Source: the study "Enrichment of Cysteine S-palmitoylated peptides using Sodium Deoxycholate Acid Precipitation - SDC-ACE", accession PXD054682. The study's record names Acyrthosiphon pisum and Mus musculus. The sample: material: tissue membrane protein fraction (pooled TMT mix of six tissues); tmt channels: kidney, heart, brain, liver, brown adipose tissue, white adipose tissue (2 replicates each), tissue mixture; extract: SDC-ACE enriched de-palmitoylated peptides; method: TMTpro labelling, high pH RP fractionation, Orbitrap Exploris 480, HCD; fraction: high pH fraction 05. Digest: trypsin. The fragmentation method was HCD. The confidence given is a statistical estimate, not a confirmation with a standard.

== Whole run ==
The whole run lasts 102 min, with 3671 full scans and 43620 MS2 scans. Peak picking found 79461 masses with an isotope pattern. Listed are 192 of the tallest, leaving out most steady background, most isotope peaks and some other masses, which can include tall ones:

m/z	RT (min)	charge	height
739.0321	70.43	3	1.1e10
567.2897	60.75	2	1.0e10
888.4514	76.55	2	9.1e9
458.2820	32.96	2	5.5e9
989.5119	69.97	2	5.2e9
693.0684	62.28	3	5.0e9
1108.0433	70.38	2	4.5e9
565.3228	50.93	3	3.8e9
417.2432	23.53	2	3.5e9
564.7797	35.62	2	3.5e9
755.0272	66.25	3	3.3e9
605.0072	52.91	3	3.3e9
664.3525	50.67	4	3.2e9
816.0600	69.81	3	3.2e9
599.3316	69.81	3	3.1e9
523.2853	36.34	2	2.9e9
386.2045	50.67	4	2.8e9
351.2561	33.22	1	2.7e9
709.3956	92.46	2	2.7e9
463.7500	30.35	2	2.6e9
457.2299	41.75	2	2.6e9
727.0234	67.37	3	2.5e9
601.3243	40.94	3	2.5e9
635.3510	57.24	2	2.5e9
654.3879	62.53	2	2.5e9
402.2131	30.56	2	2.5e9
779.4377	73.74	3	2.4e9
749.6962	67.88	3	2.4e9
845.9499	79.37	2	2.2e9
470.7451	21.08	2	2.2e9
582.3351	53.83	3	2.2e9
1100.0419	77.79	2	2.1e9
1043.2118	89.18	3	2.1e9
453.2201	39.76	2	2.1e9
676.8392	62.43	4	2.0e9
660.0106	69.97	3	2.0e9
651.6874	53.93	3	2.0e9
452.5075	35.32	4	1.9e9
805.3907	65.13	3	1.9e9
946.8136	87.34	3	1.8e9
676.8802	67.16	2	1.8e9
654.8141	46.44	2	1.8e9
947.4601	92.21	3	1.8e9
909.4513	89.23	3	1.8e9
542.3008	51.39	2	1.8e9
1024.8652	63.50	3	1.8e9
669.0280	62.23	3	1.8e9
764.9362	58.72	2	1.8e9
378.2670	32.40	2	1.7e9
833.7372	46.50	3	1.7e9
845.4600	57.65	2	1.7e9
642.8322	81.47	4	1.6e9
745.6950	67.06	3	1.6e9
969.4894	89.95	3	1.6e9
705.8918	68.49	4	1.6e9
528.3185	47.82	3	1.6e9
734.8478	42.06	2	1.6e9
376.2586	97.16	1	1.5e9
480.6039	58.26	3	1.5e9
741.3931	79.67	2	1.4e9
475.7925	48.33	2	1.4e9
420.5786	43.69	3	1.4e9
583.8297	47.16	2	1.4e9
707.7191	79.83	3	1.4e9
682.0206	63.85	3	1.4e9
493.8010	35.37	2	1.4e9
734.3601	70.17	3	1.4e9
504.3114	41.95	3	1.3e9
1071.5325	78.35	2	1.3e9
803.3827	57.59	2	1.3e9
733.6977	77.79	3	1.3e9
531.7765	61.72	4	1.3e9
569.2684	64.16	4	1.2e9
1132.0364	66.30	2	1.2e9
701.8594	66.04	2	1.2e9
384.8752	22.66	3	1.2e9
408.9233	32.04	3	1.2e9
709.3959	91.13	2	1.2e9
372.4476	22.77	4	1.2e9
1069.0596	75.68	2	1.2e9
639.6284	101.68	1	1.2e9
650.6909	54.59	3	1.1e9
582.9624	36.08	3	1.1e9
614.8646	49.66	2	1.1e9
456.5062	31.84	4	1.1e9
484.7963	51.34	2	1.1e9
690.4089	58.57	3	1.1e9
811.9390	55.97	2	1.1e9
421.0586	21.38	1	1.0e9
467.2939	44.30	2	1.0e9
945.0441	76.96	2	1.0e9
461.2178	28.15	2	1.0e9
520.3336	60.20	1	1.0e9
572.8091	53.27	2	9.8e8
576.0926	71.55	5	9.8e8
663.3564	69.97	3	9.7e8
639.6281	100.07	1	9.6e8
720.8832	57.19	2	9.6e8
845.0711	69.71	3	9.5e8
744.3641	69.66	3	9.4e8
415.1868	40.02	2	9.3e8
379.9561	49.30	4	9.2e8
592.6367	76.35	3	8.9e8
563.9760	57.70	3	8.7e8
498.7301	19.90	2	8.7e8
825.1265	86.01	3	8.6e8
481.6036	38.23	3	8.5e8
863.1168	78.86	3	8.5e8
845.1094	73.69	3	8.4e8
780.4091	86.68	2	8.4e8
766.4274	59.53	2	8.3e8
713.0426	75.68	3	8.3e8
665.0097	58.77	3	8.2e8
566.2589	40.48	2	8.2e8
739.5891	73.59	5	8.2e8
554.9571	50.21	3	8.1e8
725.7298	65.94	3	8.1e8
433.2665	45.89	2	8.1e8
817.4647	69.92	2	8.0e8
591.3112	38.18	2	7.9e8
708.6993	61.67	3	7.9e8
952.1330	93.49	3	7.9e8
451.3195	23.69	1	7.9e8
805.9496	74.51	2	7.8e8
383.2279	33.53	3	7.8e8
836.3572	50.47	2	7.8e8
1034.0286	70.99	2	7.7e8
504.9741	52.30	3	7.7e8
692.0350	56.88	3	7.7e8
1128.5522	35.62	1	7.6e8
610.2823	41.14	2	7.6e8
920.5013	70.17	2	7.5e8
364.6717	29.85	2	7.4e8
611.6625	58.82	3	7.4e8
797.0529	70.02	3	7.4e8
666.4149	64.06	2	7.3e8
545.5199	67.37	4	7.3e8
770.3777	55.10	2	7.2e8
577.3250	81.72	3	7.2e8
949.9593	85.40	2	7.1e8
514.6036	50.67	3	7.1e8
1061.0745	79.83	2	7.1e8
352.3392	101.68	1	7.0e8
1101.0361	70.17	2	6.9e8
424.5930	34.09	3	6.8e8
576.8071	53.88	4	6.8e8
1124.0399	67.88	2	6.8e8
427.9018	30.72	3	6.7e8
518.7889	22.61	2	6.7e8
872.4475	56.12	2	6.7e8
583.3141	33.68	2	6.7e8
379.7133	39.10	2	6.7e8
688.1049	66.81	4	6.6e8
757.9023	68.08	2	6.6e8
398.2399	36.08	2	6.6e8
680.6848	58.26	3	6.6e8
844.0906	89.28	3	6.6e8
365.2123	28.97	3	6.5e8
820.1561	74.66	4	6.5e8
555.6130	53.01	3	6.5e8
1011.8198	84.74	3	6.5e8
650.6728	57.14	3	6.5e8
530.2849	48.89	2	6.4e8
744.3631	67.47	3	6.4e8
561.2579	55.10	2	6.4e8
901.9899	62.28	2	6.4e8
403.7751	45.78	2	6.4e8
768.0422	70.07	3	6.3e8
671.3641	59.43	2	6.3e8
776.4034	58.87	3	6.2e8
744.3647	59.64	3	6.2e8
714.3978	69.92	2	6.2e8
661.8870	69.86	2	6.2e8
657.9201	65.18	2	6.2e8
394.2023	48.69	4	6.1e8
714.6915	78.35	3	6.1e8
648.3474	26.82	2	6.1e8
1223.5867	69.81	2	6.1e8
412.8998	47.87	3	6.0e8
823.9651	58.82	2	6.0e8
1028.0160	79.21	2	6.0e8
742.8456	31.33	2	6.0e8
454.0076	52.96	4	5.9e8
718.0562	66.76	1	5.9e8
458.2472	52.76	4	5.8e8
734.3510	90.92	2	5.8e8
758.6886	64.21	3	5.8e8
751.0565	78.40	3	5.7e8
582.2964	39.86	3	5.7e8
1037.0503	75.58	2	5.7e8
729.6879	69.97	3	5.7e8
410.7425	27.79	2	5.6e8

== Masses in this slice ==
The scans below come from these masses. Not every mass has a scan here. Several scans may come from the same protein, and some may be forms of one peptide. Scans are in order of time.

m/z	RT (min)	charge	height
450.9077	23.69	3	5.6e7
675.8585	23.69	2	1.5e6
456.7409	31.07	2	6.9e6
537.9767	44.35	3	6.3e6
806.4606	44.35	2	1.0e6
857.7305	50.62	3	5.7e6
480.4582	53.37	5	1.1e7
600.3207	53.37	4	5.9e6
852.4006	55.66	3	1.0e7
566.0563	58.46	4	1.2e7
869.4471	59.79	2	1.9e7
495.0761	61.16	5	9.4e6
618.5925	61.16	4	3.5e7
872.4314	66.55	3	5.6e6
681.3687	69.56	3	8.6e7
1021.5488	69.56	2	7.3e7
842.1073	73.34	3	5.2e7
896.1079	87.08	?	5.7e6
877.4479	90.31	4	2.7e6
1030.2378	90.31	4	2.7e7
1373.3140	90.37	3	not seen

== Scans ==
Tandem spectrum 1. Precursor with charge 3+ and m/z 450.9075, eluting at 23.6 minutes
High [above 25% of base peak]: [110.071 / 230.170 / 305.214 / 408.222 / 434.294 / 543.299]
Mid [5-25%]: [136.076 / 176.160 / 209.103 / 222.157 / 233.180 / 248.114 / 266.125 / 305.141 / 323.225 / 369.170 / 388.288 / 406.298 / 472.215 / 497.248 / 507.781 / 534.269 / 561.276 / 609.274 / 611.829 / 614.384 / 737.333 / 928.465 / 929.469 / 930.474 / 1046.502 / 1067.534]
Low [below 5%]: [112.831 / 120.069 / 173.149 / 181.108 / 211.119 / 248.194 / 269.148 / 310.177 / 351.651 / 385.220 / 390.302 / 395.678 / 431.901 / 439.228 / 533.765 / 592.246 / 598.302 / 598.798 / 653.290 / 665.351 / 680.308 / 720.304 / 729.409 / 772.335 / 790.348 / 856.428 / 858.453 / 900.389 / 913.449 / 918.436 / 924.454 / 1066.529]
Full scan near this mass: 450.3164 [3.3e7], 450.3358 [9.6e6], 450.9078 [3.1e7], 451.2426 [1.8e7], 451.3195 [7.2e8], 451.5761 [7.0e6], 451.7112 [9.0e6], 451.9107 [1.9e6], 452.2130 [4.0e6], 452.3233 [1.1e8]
Candidate peptides:
* GAHAREDYK[+304.2071] (99%)
Protein: Succinate dehydrogenase [ubiquinone] flavoprotein subunit, mitochondrial (Sdha, Q8K2B3)
Identified fragments: 110.071 [Imm-H] | 543.299 [y6^2+] | 434.294 [y1-17] | 305.214 [whole tag] | 408.222 [y7^3+] | 611.829 [y7^2+] | 737.333 [b7] | 136.076 [Imm-Y] | 614.384 [y2] | 472.215 [int ARED] | 248.114 [b3-18] | 266.125 [b3] | 369.170 [b7^2+] | 507.781 [y5^2+] | 900.389 [b8] | 858.453 [y4] | 720.304 [b7-17] | 729.409 [y3] | 431.901 [y8^3+]

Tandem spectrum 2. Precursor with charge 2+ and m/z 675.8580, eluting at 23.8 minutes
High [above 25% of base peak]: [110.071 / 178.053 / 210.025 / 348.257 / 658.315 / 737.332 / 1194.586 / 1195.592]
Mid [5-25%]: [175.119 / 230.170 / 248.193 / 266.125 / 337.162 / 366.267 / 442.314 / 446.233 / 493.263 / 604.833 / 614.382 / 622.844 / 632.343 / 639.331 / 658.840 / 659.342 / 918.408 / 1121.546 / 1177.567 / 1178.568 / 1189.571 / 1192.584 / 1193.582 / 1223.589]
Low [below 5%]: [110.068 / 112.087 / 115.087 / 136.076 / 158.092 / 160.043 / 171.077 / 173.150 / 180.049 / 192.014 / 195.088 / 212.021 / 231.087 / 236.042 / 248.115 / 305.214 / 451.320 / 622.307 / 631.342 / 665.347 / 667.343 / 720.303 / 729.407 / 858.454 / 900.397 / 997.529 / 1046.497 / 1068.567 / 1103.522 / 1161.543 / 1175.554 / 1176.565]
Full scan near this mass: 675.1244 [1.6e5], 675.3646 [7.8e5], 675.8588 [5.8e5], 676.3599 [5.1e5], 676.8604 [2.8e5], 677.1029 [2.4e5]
Same neutral mass as scan 1, at another charge and at about the same time. Recurring here: scan 1's b3, b7, b8, y2, y3 and y4.
Candidate peptides:
* GAHAREDYK[+304.2071] (99%)
Protein: Succinate dehydrogenase [ubiquinone] flavoprotein subunit, mitochondrial (Sdha, Q8K2B3)
Identified fragments: 737.332 [b7] | 110.071 [Imm-H] | 266.125 [b3] | 614.382 [y2] | 337.162 [b4] | 493.263 [b5] | 720.303 [b7-17] | 667.343 [precursor-17^2+] | 451.320 [y1] | 248.115 [b3-18] | 1068.567 [y6-17] | 136.076 [Imm-Y] | 858.454 [y4] | 997.529 [y5-17] | 900.397 [b8] | 305.214 [whole tag] | 622.307 [b6] | 112.087 [Imm-R-17] | 729.407 [y3]

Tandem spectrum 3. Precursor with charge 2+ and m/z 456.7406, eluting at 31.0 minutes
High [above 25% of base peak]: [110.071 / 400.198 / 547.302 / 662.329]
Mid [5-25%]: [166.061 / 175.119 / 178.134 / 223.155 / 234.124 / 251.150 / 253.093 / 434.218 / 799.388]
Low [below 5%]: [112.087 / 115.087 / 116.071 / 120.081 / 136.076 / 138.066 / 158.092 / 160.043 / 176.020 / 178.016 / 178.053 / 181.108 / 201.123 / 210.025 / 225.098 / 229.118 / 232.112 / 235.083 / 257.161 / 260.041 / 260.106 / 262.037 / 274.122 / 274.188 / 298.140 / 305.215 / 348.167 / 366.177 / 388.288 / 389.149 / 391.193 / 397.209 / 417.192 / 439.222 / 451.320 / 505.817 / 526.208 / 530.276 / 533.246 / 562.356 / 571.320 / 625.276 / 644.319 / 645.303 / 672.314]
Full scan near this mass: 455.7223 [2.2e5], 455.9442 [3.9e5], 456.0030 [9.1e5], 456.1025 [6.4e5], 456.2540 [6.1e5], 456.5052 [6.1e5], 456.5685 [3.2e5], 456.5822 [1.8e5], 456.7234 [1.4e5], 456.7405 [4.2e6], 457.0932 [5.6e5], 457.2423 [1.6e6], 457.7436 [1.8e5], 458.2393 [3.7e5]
Candidate peptides:
* IHDLC[+57.0215]VR (99%)
Protein: ATP-binding cassette sub-family C member 9 (Abcc9, P70170)
Identified fragments: 662.329 [y5] | 110.071 [Imm-H] | 400.198 [y6^2+] | 547.302 [y4] | 251.150 [b2] | 253.093 [int HD] | 175.119 [y1] | 799.388 [y6] | 223.155 [a2] | 434.218 [y3] | 389.149 [int DLC[+57.0215]] | 417.192 [y3-17] | 366.177 [b3] | 645.303 [y5-17] | 158.092 [y1-17] | 257.161 [y2-17] | 526.208 [int HDLC[+57.0215]] | 348.167 [b3-18] | 391.193 [y6-18^2+] | 274.188 [y2] | 232.112 [int C[+57.0215]V-28] | 260.106 [int C[+57.0215]V] | 112.087 [Imm-R-17] | 201.123 [int DL-28] | 644.319 [y5-18] | 274.122 [int LC[+57.0215]] | 225.098 [int HD-28] | 530.276 [y4-17] | 229.118 [int DL]

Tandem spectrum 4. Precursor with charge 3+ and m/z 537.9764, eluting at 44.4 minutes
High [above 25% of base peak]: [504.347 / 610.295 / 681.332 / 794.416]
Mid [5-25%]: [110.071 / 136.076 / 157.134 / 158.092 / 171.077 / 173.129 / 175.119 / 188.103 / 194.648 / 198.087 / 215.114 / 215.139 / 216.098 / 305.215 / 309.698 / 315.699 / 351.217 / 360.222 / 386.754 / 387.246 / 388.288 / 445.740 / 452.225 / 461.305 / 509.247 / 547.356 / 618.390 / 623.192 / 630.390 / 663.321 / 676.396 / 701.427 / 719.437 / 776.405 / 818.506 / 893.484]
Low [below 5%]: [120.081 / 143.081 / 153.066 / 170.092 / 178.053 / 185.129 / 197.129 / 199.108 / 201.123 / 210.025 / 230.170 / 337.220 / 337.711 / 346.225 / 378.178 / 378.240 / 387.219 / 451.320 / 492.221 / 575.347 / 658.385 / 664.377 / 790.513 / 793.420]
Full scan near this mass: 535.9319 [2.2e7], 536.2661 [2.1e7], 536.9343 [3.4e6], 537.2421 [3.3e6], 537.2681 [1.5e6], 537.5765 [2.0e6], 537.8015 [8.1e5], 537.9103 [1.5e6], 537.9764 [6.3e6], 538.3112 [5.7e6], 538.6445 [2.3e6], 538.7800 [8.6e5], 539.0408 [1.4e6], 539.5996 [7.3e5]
Candidate peptides:
* AK[+304.2071]NTVIATGGYGR (99%)
Protein: Succinate dehydrogenase [ubiquinone] flavoprotein subunit, mitochondrial (Sdha, Q8K2B3)
Identified fragments: 794.416 [y8] | 681.332 [y7] | 504.347 [b2] | 610.295 [y6] | 351.217 [b4-18^2+] | 509.247 [y5] | 198.087 [int NT-18] | 893.484 [y9] | 136.076 [Imm-Y] | 175.119 [y1] | 305.215 [whole tag] | 618.390 [b3] | 719.437 [b4] | 701.427 [b4-18] | 216.098 [int NT] | 360.222 [b4^2+] | 776.405 [y8-18] | 818.506 [b5] | 663.321 [y7-18] | 157.134 [int IA-28] | 173.129 [int TV-28] | 215.114 [y2-17] | 158.092 [y1-17] | 309.698 [b3^2+] | 452.225 [y4] | 188.103 [int NT-28] | 547.356 [int K[+304.2071]N] | 185.129 [int IA] | 378.178 [y3-17] | 492.221 [y5-17] | 201.123 [int TV] | 790.513 [a5]

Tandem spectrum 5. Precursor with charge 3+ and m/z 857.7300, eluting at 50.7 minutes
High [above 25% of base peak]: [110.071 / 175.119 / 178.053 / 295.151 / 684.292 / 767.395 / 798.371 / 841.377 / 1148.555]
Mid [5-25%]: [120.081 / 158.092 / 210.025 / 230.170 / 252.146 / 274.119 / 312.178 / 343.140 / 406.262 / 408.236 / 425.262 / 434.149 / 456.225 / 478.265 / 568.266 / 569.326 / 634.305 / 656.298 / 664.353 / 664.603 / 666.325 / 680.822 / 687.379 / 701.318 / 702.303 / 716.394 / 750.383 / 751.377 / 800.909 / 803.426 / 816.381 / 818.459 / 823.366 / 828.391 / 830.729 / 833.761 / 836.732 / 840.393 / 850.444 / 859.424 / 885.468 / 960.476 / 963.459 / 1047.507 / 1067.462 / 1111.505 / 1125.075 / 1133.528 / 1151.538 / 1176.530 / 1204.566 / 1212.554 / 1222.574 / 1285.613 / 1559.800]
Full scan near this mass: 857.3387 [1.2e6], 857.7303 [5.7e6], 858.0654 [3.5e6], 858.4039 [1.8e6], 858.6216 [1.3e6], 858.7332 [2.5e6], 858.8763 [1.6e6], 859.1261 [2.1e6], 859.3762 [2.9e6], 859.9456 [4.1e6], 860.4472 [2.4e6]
Candidate peptides:
* [+304.2071]-TYFSC[+57.0215]TSAHTSTGDGTAM[+15.9949]VTR (99%)
Protein: Succinate dehydrogenase [ubiquinone] flavoprotein subunit, mitochondrial (Sdha, Q8K2B3)
Identified fragments: 110.071 [Imm-H] | 175.119 [y1] | 1148.555 [y12-64] | 1047.507 [y11-64] | 687.379 [y7-64] | 1222.574 [b8] | 716.394 [b3] | 406.262 [b1] | 569.326 [b2] | 803.426 [b4] | 859.424 [y9-64] | 960.476 [y10-64] | 1285.613 [y13-64] | 1151.538 [b7] | 1111.505 [y11] | 1212.554 [y12] | 751.377 [y7] | 158.092 [y1-17] | 1204.566 [b8-18] | 120.081 [Imm-F] | 963.459 [b5] | 1133.528 [b7-18]

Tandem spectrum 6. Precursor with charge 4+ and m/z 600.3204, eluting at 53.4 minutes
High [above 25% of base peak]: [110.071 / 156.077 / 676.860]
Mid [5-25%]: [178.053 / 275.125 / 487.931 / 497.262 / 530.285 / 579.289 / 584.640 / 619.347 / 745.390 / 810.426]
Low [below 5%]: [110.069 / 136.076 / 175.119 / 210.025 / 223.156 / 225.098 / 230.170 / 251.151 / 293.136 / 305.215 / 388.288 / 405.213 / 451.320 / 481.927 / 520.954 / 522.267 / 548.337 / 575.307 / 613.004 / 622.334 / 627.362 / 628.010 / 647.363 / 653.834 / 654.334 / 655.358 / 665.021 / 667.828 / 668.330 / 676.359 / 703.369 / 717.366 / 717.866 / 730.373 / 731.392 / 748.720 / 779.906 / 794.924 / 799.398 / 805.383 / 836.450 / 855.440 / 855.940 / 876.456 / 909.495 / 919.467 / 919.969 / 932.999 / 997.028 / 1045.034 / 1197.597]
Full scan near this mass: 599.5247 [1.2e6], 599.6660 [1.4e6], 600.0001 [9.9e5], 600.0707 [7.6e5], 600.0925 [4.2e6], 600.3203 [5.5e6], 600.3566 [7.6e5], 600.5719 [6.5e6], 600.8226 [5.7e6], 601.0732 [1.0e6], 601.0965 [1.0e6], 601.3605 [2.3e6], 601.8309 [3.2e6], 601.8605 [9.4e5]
Candidate peptides:
* [+304.2071]-GC[+57.0215]GPEK[+304.2071]DHVYLQLHH (99%)
Protein: Succinate dehydrogenase [ubiquinone] flavoprotein subunit, mitochondrial (Sdha, Q8K2B3)
Identified fragments: 110.071 [Imm-H] | 156.077 [y1] | 676.860 [b7^2+] | 497.262 [b8^3+] | 584.640 [b10^3+] | 275.125 [y2-18] | 579.289 [b3] | 530.285 [b9^3+] | 745.390 [b8^2+] | 810.426 [y6] | 619.347 [b6^2+] | 293.136 [y2] | 622.334 [b11^3+] | 665.021 [b12^3+] | 305.215 [whole tag] | 876.456 [b10^2+] | 136.076 [y3^3+] | 794.924 [b9^2+] | 997.028 [b12^2+] | 909.495 [y7] | 522.267 [b2] | 805.383 [b5] | 647.363 [y5] | 405.213 [int YLQ] | 932.999 [b11^2+] | 251.151 [int LH] | 548.337 [int K[+304.2071]D] | 223.156 [int LH-28]

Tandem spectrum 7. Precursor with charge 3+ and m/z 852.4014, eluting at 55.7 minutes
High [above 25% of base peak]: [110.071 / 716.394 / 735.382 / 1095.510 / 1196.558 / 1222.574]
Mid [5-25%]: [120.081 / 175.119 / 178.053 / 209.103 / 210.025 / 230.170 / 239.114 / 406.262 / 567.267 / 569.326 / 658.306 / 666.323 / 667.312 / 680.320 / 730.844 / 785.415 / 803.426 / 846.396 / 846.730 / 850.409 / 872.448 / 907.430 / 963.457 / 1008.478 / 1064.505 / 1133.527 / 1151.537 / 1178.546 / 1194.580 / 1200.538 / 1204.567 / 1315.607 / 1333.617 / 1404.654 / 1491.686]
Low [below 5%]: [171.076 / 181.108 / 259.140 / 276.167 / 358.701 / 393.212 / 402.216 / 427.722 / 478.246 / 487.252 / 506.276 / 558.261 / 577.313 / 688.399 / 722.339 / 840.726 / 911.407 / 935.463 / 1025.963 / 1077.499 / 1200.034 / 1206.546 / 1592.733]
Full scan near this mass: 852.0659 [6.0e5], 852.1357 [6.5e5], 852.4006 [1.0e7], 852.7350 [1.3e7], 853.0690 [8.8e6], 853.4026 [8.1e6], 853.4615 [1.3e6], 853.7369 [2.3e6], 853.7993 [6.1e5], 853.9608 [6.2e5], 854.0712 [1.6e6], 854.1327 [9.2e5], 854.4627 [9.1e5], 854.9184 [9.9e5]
Against scan 5, this peptide measures about 15.99 Da lighter. Recurring here: scan 5's b1, b2, b3, b4, b5, b7, b8 and y1. Shifted by that mass: scan 5's y7 to 735.382, y11 to 1095.510, y12 to 1196.558.
Candidate peptides:
* [+304.2071]-TYFSC[+57.0215]TSAHTSTGDGTAMVTR (99%)
Protein: Succinate dehydrogenase [ubiquinone] flavoprotein subunit, mitochondrial (Sdha, Q8K2B3)
Identified fragments: 110.071 [Imm-H] | 1196.558 [y12] | 735.382 [y7] | 1095.510 [y11] | 716.394 [b3] | 1222.574 [b8] | 803.426 [b4] | 907.430 [y9] | 569.326 [b2] | 1008.478 [y10] | 1333.617 [y13] | 1151.537 [b7] | 175.119 [y1] | 846.730 [precursor-17^3+] | 120.081 [Imm-F] | 1204.567 [b8-18] | 963.457 [b5] | 658.306 [y13-18^2+] | 680.320 [b9^2+] | 406.262 [b1] | 1133.527 [b7-18] | 1178.546 [y12-18] | 1064.505 [b6] | 239.114 [int HT] | 785.415 [b4-18] | 730.844 [b10^2+] | 667.312 [y13^2+] | 1491.686 [y15] | 1404.654 [y14] | 846.396 [precursor-18^3+] | 1194.580 [a8] | 850.409 [y8] | 209.103 [int AH] | 1315.607 [y13-18] | 259.140 [y2-17] | 577.313 [y5] | 276.167 [y2] | 1077.499 [y11-18] | 688.399 [a3] | 181.108 [int AH-28] | 1592.733 [y16] | 935.463 [a5] | 506.276 [y4]

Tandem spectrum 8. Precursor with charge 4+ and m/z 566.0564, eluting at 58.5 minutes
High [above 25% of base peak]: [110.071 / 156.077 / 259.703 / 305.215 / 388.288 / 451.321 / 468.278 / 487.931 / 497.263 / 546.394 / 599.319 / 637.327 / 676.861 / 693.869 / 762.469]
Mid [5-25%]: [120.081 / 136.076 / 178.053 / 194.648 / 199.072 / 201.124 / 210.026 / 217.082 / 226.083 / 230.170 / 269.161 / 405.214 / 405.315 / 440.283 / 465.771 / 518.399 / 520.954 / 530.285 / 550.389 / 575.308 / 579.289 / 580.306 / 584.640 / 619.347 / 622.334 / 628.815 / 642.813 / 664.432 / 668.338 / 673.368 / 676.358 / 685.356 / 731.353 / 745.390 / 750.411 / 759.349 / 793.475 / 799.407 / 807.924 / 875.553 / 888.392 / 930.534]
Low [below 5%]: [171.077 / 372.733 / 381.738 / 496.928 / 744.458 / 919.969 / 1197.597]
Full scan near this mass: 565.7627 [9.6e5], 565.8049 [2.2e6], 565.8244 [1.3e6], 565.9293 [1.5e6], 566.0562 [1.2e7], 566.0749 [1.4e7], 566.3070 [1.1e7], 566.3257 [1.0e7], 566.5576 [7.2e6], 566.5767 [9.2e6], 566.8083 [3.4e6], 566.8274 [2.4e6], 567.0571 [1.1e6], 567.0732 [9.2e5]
Against scan 6, the neutral mass is about 137.06 Da lighter. Recurring here: that scan's b6^2+, b7^2+, b8^2+, b8^3+, b9^3+, b10^3+, b11^3+ and y1. Shifted by that mass: that scan's y6 to 673.368 (y5 here).
Candidate peptides:
* [+304.2071]-GC[+57.0215]GPEK[+304.2071]DHVYLQLH (99%)
Protein: Succinate dehydrogenase [ubiquinone] flavoprotein subunit, mitochondrial (Sdha, Q8K2B3)
Identified fragments: 110.071 [Imm-H] | 156.077 [y1] | 676.861 [b7^2+] | 497.263 [b8^3+] | 305.215 [whole tag] | 584.640 [b10^3+] | 530.285 [b9^3+] | 579.289 [b3] | 269.161 [y2] | 136.076 [Imm-Y] | 745.390 [b8^2+] | 673.368 [y5] | 622.334 [b11^3+] | 619.347 [b6^2+] | 405.214 [int YLQ]

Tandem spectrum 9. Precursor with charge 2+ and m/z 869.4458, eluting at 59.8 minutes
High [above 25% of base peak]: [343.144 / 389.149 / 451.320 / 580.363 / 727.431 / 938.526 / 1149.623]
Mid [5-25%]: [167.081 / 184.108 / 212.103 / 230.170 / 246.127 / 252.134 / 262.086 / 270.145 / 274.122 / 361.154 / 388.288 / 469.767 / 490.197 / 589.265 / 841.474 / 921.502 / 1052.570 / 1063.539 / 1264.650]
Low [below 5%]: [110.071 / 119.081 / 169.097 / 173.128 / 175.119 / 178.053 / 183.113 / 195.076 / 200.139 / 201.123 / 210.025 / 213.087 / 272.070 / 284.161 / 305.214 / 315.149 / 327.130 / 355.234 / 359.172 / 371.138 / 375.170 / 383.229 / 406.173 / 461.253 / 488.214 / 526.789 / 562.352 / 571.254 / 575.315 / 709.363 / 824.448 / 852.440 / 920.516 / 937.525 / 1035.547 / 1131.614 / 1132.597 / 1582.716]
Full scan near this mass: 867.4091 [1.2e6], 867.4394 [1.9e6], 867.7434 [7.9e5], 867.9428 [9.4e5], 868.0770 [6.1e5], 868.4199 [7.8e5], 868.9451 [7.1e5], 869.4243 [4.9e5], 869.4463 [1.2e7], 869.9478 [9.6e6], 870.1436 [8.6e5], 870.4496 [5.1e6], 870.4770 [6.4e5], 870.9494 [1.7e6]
Candidate peptides:
* VTC[+57.0215]IDPNPNFEK[+304.2071] (99%)
Protein: Methyltransferase hypoxia inducible domain containing 1 (Methig1, Q76I26)
Identified fragments: 938.526 [y5] | 1149.623 [y7] | 727.431 [y3] | 451.320 [y1] | 343.144 [b3-18] | 580.363 [y2] | 389.149 [int C[+57.0215]ID] | 212.103 [int PN] | 246.127 [int C[+57.0215]I-28] | 841.474 [y4] | 262.086 [int TC[+57.0215]] | 361.154 [b3] | 490.197 [int TC[+57.0215]ID] | 1052.570 [y6] | 1264.650 [y8] | 274.122 [int C[+57.0215]I] | 589.265 [b5] | 921.502 [y5-17] | 184.108 [int PN-28] | 1132.597 [y7-17] | 562.352 [y2-18] | 305.214 [whole tag] | 359.172 [int PNF] | 201.123 [b2] | 183.113 [b2-18] | 575.315 [y7^2+] | 920.516 [y5-18] | 173.128 [a2] | 824.448 [y4-17] | 327.130 [int DPN] | 1035.547 [y6-17] | 488.214 [int PNFE] | 375.170 [int TC[+57.0215]I] | 571.254 [b5-18] | 213.087 [int DP] | 1131.614 [y7-18] | 526.789 [y6^2+]

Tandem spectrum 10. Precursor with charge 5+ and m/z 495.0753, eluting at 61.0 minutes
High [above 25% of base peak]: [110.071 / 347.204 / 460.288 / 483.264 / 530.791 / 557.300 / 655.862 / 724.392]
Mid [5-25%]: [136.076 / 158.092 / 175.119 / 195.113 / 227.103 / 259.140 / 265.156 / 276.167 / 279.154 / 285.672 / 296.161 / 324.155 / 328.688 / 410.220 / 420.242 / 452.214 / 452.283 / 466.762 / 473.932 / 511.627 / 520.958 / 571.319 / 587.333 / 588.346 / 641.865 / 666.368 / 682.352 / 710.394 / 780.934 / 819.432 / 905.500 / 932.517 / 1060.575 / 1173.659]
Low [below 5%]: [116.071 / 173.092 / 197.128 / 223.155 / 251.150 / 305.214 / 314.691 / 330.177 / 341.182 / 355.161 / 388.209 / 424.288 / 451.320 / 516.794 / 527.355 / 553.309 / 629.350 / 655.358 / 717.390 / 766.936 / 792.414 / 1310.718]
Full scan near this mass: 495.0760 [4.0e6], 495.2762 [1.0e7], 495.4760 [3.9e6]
Candidate peptides:
* [+304.2071]-DHVYLQLHHLPPEQLATR (99%)
Protein: Succinate dehydrogenase [ubiquinone] flavoprotein subunit, mitochondrial (Sdha, Q8K2B3)
Identified fragments: 110.071 [Imm-H] | 347.204 [y3] | 460.288 [y4] | 655.862 [b8^2+] | 483.264 [b9^3+] | 530.791 [b6^2+] | 557.300 [b2] | 724.392 [b9^2+] | 175.119 [y1] | 279.154 [b2^2+] | 571.319 [y5-17] | 520.958 [b10^3+] | 587.333 [b7^2+] | 328.688 [b3^2+] | 588.346 [y5] | 1173.659 [b7] | 410.220 [b4^2+] | 324.155 [int PPE] | 276.167 [y2] | 780.934 [b10^2+] | 420.242 [b1] | 195.113 [int PP] | 259.140 [y2-17] | 466.762 [b5^2+] | 136.076 [Imm-Y] | 227.103 [int PE] | 1060.575 [b6] | 158.092 [y1-17] | 819.432 [b4] | 285.672 [y5-18^2+] | 932.517 [b5] | 452.214 [int PPEQ] | 223.155 [int LH-28] | 553.309 [b11^3+] | 330.177 [y3-17] | 1310.718 [b8] | 305.214 [whole tag] | 717.390 [y6] | 355.161 [int PEQ] | 388.209 [int LHH] | 173.092 [int AT] | 251.150 [int LH]

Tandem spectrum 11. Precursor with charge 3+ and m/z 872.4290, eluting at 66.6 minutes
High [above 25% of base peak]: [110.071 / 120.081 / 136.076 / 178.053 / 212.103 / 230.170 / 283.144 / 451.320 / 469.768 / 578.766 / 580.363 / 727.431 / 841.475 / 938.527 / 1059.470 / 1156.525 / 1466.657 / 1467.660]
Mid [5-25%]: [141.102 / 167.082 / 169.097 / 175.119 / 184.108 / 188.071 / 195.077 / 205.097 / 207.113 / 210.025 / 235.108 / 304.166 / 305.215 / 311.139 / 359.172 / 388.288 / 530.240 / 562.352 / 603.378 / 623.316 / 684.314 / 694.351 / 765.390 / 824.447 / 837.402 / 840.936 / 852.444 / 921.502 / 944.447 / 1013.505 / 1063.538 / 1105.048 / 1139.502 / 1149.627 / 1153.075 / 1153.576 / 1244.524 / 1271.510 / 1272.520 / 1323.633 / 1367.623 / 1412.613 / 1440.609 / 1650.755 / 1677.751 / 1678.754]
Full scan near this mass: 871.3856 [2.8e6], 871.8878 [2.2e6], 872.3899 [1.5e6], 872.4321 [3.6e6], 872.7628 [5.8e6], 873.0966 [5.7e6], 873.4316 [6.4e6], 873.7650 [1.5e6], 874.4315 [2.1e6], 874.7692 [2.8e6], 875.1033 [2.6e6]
Relative to scan 9, this peptide measures about 877.39 Da heavier. The peaks in common include that scan's y1, y2, y3, y4, y5 and y7. Shifted by that mass: that scan's b5 to 1466.657 (b12 here).
Candidate peptides:
* FYPPGC[+57.0215]RVTC[+57.0215]IDPNPNFEK[+304.2071] (90%)
Protein: Methyltransferase hypoxia inducible domain containing 1 (Methig1, Q76I26)
Identified fragments: 451.320 [y1] | 938.527 [y5] | 136.076 [Imm-Y] | 727.431 [y3] | 212.103 [int PN] | 580.363 [y2] | 120.081 [Imm-F] | 283.144 [a2] | 1467.660 [b12 isotope] | 1466.657 [b12] | 469.768 [y5^2+] | 841.475 [y4] | 305.215 [whole tag] | 1149.627 [y7] | 184.108 [int PN-28] | 1678.754 [b14 isotope] | 1153.576 [y17^2+ isotope] | 311.139 [b2] | 1677.751 [b14] | 824.447 [y4-17] | 921.502 [y5-17] | 562.352 [y2-18] | 359.172 [int PNF] | 1153.075 [y17^2+]

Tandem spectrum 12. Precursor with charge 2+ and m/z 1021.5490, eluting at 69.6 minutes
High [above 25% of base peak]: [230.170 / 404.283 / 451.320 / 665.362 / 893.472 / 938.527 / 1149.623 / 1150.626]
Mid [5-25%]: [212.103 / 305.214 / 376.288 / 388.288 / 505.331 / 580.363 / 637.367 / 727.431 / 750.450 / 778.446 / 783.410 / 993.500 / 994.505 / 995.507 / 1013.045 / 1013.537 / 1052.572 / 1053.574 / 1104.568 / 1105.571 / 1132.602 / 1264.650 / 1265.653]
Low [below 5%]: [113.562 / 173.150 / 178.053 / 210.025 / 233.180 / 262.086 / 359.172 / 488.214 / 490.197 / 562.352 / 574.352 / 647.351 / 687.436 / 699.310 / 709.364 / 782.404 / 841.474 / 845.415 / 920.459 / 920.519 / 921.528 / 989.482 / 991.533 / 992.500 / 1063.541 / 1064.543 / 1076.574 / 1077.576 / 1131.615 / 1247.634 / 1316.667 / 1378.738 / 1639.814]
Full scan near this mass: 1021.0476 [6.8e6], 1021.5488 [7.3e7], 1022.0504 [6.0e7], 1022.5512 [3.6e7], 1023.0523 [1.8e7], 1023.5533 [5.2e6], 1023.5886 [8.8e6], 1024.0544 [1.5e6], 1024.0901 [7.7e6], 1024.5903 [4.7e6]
Relative to scan 9, this peptide measures about 304.21 Da heavier. The peaks in common include scan 9's y1, y2, y3, y4, y5, y6, y7 and y8. Moved by the same mass: that scan's b2 to 505.331, b3 to 665.362, b5 to 893.472.
Candidate peptides:
* [+304.2071]-VTC[+57.0215]IDPNPNFEK[+304.2071] (99%)
Protein: Methyltransferase hypoxia inducible domain containing 1 (Methig1, Q76I26)
Identified fragments: 893.472 [b5] | 1150.626 [y7 isotope] | 938.527 [y5] | 404.283 [b1] | 1149.623 [y7] | 451.320 [y1] | 665.362 [b3] | 305.214 [whole tag] | 376.288 [a1] | 580.363 [y2] | 727.431 [y3] | 505.331 [b2] | 778.446 [b4] | 1104.568 [b7] | 750.450 [a4] | 637.367 [a3] | 1132.602 [y7-17] | 212.103 [int PN] | 1264.650 [y8] | 1053.574 [y6 isotope] | 1052.572 [y6] | 841.474 [y4] | 647.351 [b3-18] | 488.214 [int PNFE] | 1076.574 [a7] | 490.197 [int TC[+57.0215]ID] | 699.310 [int PNPNFE] | 920.519 [y5-18] | 262.086 [int TC[+57.0215]] | 562.352 [y2-18] | 359.172 [int PNF] | 1247.634 [y8-17] | 1131.615 [y7-18]

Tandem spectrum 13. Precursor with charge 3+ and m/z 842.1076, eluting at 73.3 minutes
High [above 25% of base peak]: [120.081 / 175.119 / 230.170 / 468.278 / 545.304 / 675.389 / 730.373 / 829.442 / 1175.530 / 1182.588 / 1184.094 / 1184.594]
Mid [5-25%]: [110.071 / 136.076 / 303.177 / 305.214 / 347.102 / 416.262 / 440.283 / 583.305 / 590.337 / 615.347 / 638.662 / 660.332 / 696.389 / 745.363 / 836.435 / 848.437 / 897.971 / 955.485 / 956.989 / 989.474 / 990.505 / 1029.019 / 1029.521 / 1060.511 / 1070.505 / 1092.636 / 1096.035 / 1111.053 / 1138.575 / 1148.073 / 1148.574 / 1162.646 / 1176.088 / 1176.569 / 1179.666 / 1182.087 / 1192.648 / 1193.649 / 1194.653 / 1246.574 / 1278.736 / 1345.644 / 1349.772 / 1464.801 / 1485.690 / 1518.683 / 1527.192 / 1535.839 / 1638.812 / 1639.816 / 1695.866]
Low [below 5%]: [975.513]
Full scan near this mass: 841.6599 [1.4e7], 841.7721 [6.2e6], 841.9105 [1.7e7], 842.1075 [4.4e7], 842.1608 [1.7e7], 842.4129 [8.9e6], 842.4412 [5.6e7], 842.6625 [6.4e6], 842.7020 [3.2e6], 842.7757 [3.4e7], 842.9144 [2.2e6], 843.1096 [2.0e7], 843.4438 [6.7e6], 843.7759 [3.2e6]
Candidate peptides:
* [+304.2071]-YFDVC[+57.0215]ADAVSK[+304.2071]DELQR (99%)
Protein: Ceramide transfer protein (Cert1, Q9EQG9)
Identified fragments: 730.373 [b3] | 545.304 [y4] | 175.119 [y1] | 675.389 [y9^2+] | 468.278 [b1] | 829.442 [b4] | 1175.530 [b7] | 120.081 [Imm-F] | 1179.666 [y7] | 897.971 [y13^2+] | 1349.772 [y9] | 305.214 [whole tag] | 1029.521 [y15^2+ isotope] | 416.262 [y3] | 136.076 [Imm-Y] | 440.283 [a1] | 615.347 [b2] | 660.332 [y5] | 1695.866 [y12] | 1029.019 [y15^2+] | 1464.801 [y10] | 1246.574 [b8] | 989.474 [b5] | 1278.736 [y8] | 347.102 [int C[+57.0215]AD] | 990.505 [b12^2+] | 1535.839 [y11] | 848.437 [y12^2+] | 1345.644 [b9] | 955.485 [y14^2+] | 836.435 [precursor-17^3+] | 590.337 [y7^2+] | 1060.511 [b6] | 1092.636 [y6] | 1162.646 [y7-17] | 303.177 [y2]

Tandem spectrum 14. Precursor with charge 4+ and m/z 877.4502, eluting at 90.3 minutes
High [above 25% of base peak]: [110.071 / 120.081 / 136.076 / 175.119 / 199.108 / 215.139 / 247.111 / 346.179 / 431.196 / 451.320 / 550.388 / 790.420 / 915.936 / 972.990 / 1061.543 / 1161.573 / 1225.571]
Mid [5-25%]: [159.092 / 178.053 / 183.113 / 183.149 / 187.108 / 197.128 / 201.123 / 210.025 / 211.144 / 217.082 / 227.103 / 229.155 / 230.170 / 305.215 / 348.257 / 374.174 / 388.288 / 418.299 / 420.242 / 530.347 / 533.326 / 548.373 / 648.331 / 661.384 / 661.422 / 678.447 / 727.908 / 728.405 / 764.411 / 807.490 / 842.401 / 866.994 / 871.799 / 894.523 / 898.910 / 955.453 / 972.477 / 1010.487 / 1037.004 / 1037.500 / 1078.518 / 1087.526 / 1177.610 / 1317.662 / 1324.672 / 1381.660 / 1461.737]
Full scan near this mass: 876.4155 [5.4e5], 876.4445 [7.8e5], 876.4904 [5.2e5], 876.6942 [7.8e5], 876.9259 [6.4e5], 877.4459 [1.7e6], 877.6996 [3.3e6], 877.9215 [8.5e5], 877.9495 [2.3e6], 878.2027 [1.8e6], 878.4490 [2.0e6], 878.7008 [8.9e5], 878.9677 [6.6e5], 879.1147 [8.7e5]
Candidate peptides:
* [+304.2071]-DLQELDDSTQLPLLC[+57.0215]HFSETAEGLTTIR (90%)
Protein: ATP-binding cassette sub-family C member 9 (Abcc9, P70170)
Identified fragments: 120.081 [Imm-F] | 110.071 [Imm-H] | 790.420 [b4] | 972.990 [y17^2+] | 175.119 [y1] | 305.215 [whole tag] | 661.384 [b3] | 1177.610 [y11] | 420.242 [b1] | 533.326 [b2] | 1324.672 [y12] | 1461.737 [y13]

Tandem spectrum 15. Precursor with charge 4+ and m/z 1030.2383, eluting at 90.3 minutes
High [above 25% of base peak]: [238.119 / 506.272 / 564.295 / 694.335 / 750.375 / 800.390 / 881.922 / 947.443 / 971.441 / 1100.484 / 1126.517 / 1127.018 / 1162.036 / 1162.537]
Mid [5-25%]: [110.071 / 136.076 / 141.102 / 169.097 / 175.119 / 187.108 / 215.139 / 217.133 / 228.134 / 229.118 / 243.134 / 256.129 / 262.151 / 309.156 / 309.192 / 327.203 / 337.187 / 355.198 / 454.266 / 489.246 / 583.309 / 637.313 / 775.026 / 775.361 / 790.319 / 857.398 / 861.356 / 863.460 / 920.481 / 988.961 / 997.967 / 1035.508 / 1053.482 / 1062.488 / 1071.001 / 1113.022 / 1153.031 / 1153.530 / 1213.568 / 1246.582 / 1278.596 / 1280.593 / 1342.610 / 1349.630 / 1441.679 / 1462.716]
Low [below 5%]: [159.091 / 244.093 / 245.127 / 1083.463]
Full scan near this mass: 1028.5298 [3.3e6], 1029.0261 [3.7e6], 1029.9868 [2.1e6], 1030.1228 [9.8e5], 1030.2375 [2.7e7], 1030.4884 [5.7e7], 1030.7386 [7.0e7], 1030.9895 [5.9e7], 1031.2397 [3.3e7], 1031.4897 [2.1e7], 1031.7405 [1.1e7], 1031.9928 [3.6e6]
Candidate peptides:
* [+304.2071]-GSDWLGDQDAIHYMTEQAPASVVELENYGMPFSR (99%)
Protein: Succinate dehydrogenase [ubiquinone] flavoprotein subunit, mitochondrial (Sdha, Q8K2B3)
Identified fragments: 506.272 [y4] | 1162.537 [b18^2+ isotope] | 1127.018 [b17^2+ isotope] | 1162.036 [b18^2+] | 694.335 [y6] | 238.119 [int PAS-18] | 1126.517 [b17^2+] | 800.390 [b12^2+] | 971.441 [y8] | 881.922 [b13^2+] | 750.375 [b4] | 564.295 [b3] | 1100.484 [y9] | 947.443 [b14^2+] | 169.097 [int AP] | 857.398 [y7] | 110.071 [Imm-H] | 863.460 [b5] | 256.129 [int PAS] | 1062.488 [b16^2+] | 141.102 [int AP-28] | 637.313 [y5] | 1213.568 [y10] | 489.246 [y4-17] | 1342.610 [y11] | 1035.508 [b7] | 175.119 [y1] | 997.967 [b15^2+] | 1153.530 [b18-17^2+] | 988.961 [b15-18^2+] | 262.151 [y2] | 229.118 [int VE] | 355.198 [int PASV] | 1113.022 [y20^2+] | 1053.482 [b16-18^2+] | 1441.679 [y12] | 583.309 [int PASVVE] | 1280.593 [b21-18^2+] | 1462.716 [b11] | 136.076 [Imm-Y] | 1278.596 [b9] | 1349.630 [b10] | 454.266 [int PASVV] | 1153.031 [b18-18^2+] | 215.139 [int EL-28] | 243.134 [int EL] | 187.108 [int SV] | 920.481 [b6] | 1083.463 [y9-17] | 244.093 [int DQ] | 159.091 [Imm-W] | 245.127 [y2-17]

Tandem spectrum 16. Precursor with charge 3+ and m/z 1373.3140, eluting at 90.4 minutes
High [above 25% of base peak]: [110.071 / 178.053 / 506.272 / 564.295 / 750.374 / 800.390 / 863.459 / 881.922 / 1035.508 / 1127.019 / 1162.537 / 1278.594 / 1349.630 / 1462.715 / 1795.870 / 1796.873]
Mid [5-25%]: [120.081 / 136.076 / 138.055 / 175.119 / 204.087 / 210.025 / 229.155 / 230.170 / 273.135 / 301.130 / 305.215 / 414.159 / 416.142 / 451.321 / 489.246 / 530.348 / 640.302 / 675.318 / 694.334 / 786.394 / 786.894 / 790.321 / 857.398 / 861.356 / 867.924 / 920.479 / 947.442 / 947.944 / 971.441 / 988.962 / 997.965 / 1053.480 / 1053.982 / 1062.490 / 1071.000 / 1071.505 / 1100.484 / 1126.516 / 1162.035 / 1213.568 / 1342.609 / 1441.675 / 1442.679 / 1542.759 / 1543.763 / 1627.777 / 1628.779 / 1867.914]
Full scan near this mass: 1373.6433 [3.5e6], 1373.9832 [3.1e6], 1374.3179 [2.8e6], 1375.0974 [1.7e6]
The same neutral mass as scan 15, at another charge and at about the same time. Shared peaks include scan 15's y4, y6, y7, y8, y9, y10, y11 and y12.
Candidate peptides:
* [+304.2071]-GSDWLGDQDAIHYMTEQAPASVVELENYGMPFSR (99%)
Protein: Succinate dehydrogenase [ubiquinone] flavoprotein subunit, mitochondrial (Sdha, Q8K2B3)
Identified fragments: 110.071 [Imm-H] | 800.390 [b12^2+] | 1462.715 [b11] | 863.459 [b5] | 564.295 [b3] | 1349.630 [b10] | 1796.873 [y16 isotope] | 1035.508 [b7] | 1127.019 [b17^2+ isotope] | 750.374 [b4] | 1162.537 [b18^2+ isotope] | 506.272 [y4] | 1795.870 [y16] | 881.922 [b13^2+] | 1278.594 [b9] | 1126.516 [b17^2+] | 175.119 [y1] | 947.944 [b14^2+ isotope] | 1213.568 [y10] | 971.441 [y8] | 1162.035 [b18^2+] | 1442.679 [y12 isotope] | 301.130 [int HY] | 694.334 [y6] | 1441.675 [y12] | 1342.609 [y11] | 947.442 [b14^2+] | 1062.490 [b16^2+] | 1100.484 [y9] | 416.142 [int GDQD] | 920.479 [b6] | 1053.982 [b16-17^2+] | 988.962 [b15-18^2+] | 489.246 [y4-17] | 857.398 [y7] | 1628.779 [y14 isotope] | 120.081 [Imm-F] | 273.135 [int HY-28] | 305.215 [whole tag] | 136.076 [Imm-Y] | 1627.777 [y14] | 997.965 [b15^2+] | 1053.480 [b16-18^2+]

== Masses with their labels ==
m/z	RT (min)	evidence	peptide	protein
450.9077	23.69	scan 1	GAHAREDYK[+304.2071]	Sdha
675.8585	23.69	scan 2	GAHAREDYK[+304.2071]	Sdha
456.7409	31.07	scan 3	IHDLC[+57.0215]VR	Abcc9
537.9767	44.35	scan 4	AK[+304.2071]NTVIATGGYGR	Sdha
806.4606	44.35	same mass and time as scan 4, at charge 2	AK[+304.2071]NTVIATGGYGR	Sdha
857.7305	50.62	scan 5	[+304.2071]-TYFSC[+57.0215]TSAHTSTGDGTAM[+15.9949]VTR	Sdha
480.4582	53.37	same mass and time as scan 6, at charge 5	[+304.2071]-GC[+57.0215]GPEK[+304.2071]DHVYLQLHH	Sdha
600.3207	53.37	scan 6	[+304.2071]-GC[+57.0215]GPEK[+304.2071]DHVYLQLHH	Sdha
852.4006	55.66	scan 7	[+304.2071]-TYFSC[+57.0215]TSAHTSTGDGTAMVTR	Sdha
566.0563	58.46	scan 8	[+304.2071]-GC[+57.0215]GPEK[+304.2071]DHVYLQLH	Sdha
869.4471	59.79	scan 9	VTC[+57.0215]IDPNPNFEK[+304.2071]	Methig1
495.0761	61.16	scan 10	[+304.2071]-DHVYLQLHHLPPEQLATR	Sdha
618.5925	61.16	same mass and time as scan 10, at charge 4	[+304.2071]-DHVYLQLHHLPPEQLATR	Sdha
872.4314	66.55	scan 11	FYPPGC[+57.0215]RVTC[+57.0215]IDPNPNFEK[+304.2071]	Methig1
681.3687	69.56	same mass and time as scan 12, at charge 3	[+304.2071]-VTC[+57.0215]IDPNPNFEK[+304.2071]	Methig1
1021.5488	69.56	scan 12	[+304.2071]-VTC[+57.0215]IDPNPNFEK[+304.2071]	Methig1
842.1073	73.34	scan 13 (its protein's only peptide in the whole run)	[+304.2071]-YFDVC[+57.0215]ADAVSK[+304.2071]DELQR	Cert1 (rests on one peptide)
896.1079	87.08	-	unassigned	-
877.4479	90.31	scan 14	[+304.2071]-DLQELDDSTQLPLLC[+57.0215]HFSETAEGLTTIR	Abcc9
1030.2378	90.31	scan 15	[+304.2071]-GSDWLGDQDAIHYMTEQAPASVVELENYGMPFSR	Sdha
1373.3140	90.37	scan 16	[+304.2071]-GSDWLGDQDAIHYMTEQAPASVVELENYGMPFSR	Sdha

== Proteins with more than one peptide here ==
- Scans 1, 2, 4, 5, 6, 7, 8, 10, 15 and 16: 7 peptides of Succinate dehydrogenase [ubiquinone] flavoprotein subunit, mitochondrial (Sdha, Q8K2B3). These scans cover residues 129-162, 249-282, 356-379 and 590-598 of its 664 residues.
- Scans 3 and 14: 2 peptides of ATP-binding cassette sub-family C member 9 (Abcc9, P70170). These scans cover residues 1156-1183 and 1311-1317 of its 1546 residues.
- Scans 9, 11 and 12: 2 peptides of Methyltransferase hypoxia inducible domain containing 1 (Methig1, Q76I26). These scans cover residues 87-105 of its 264 residues.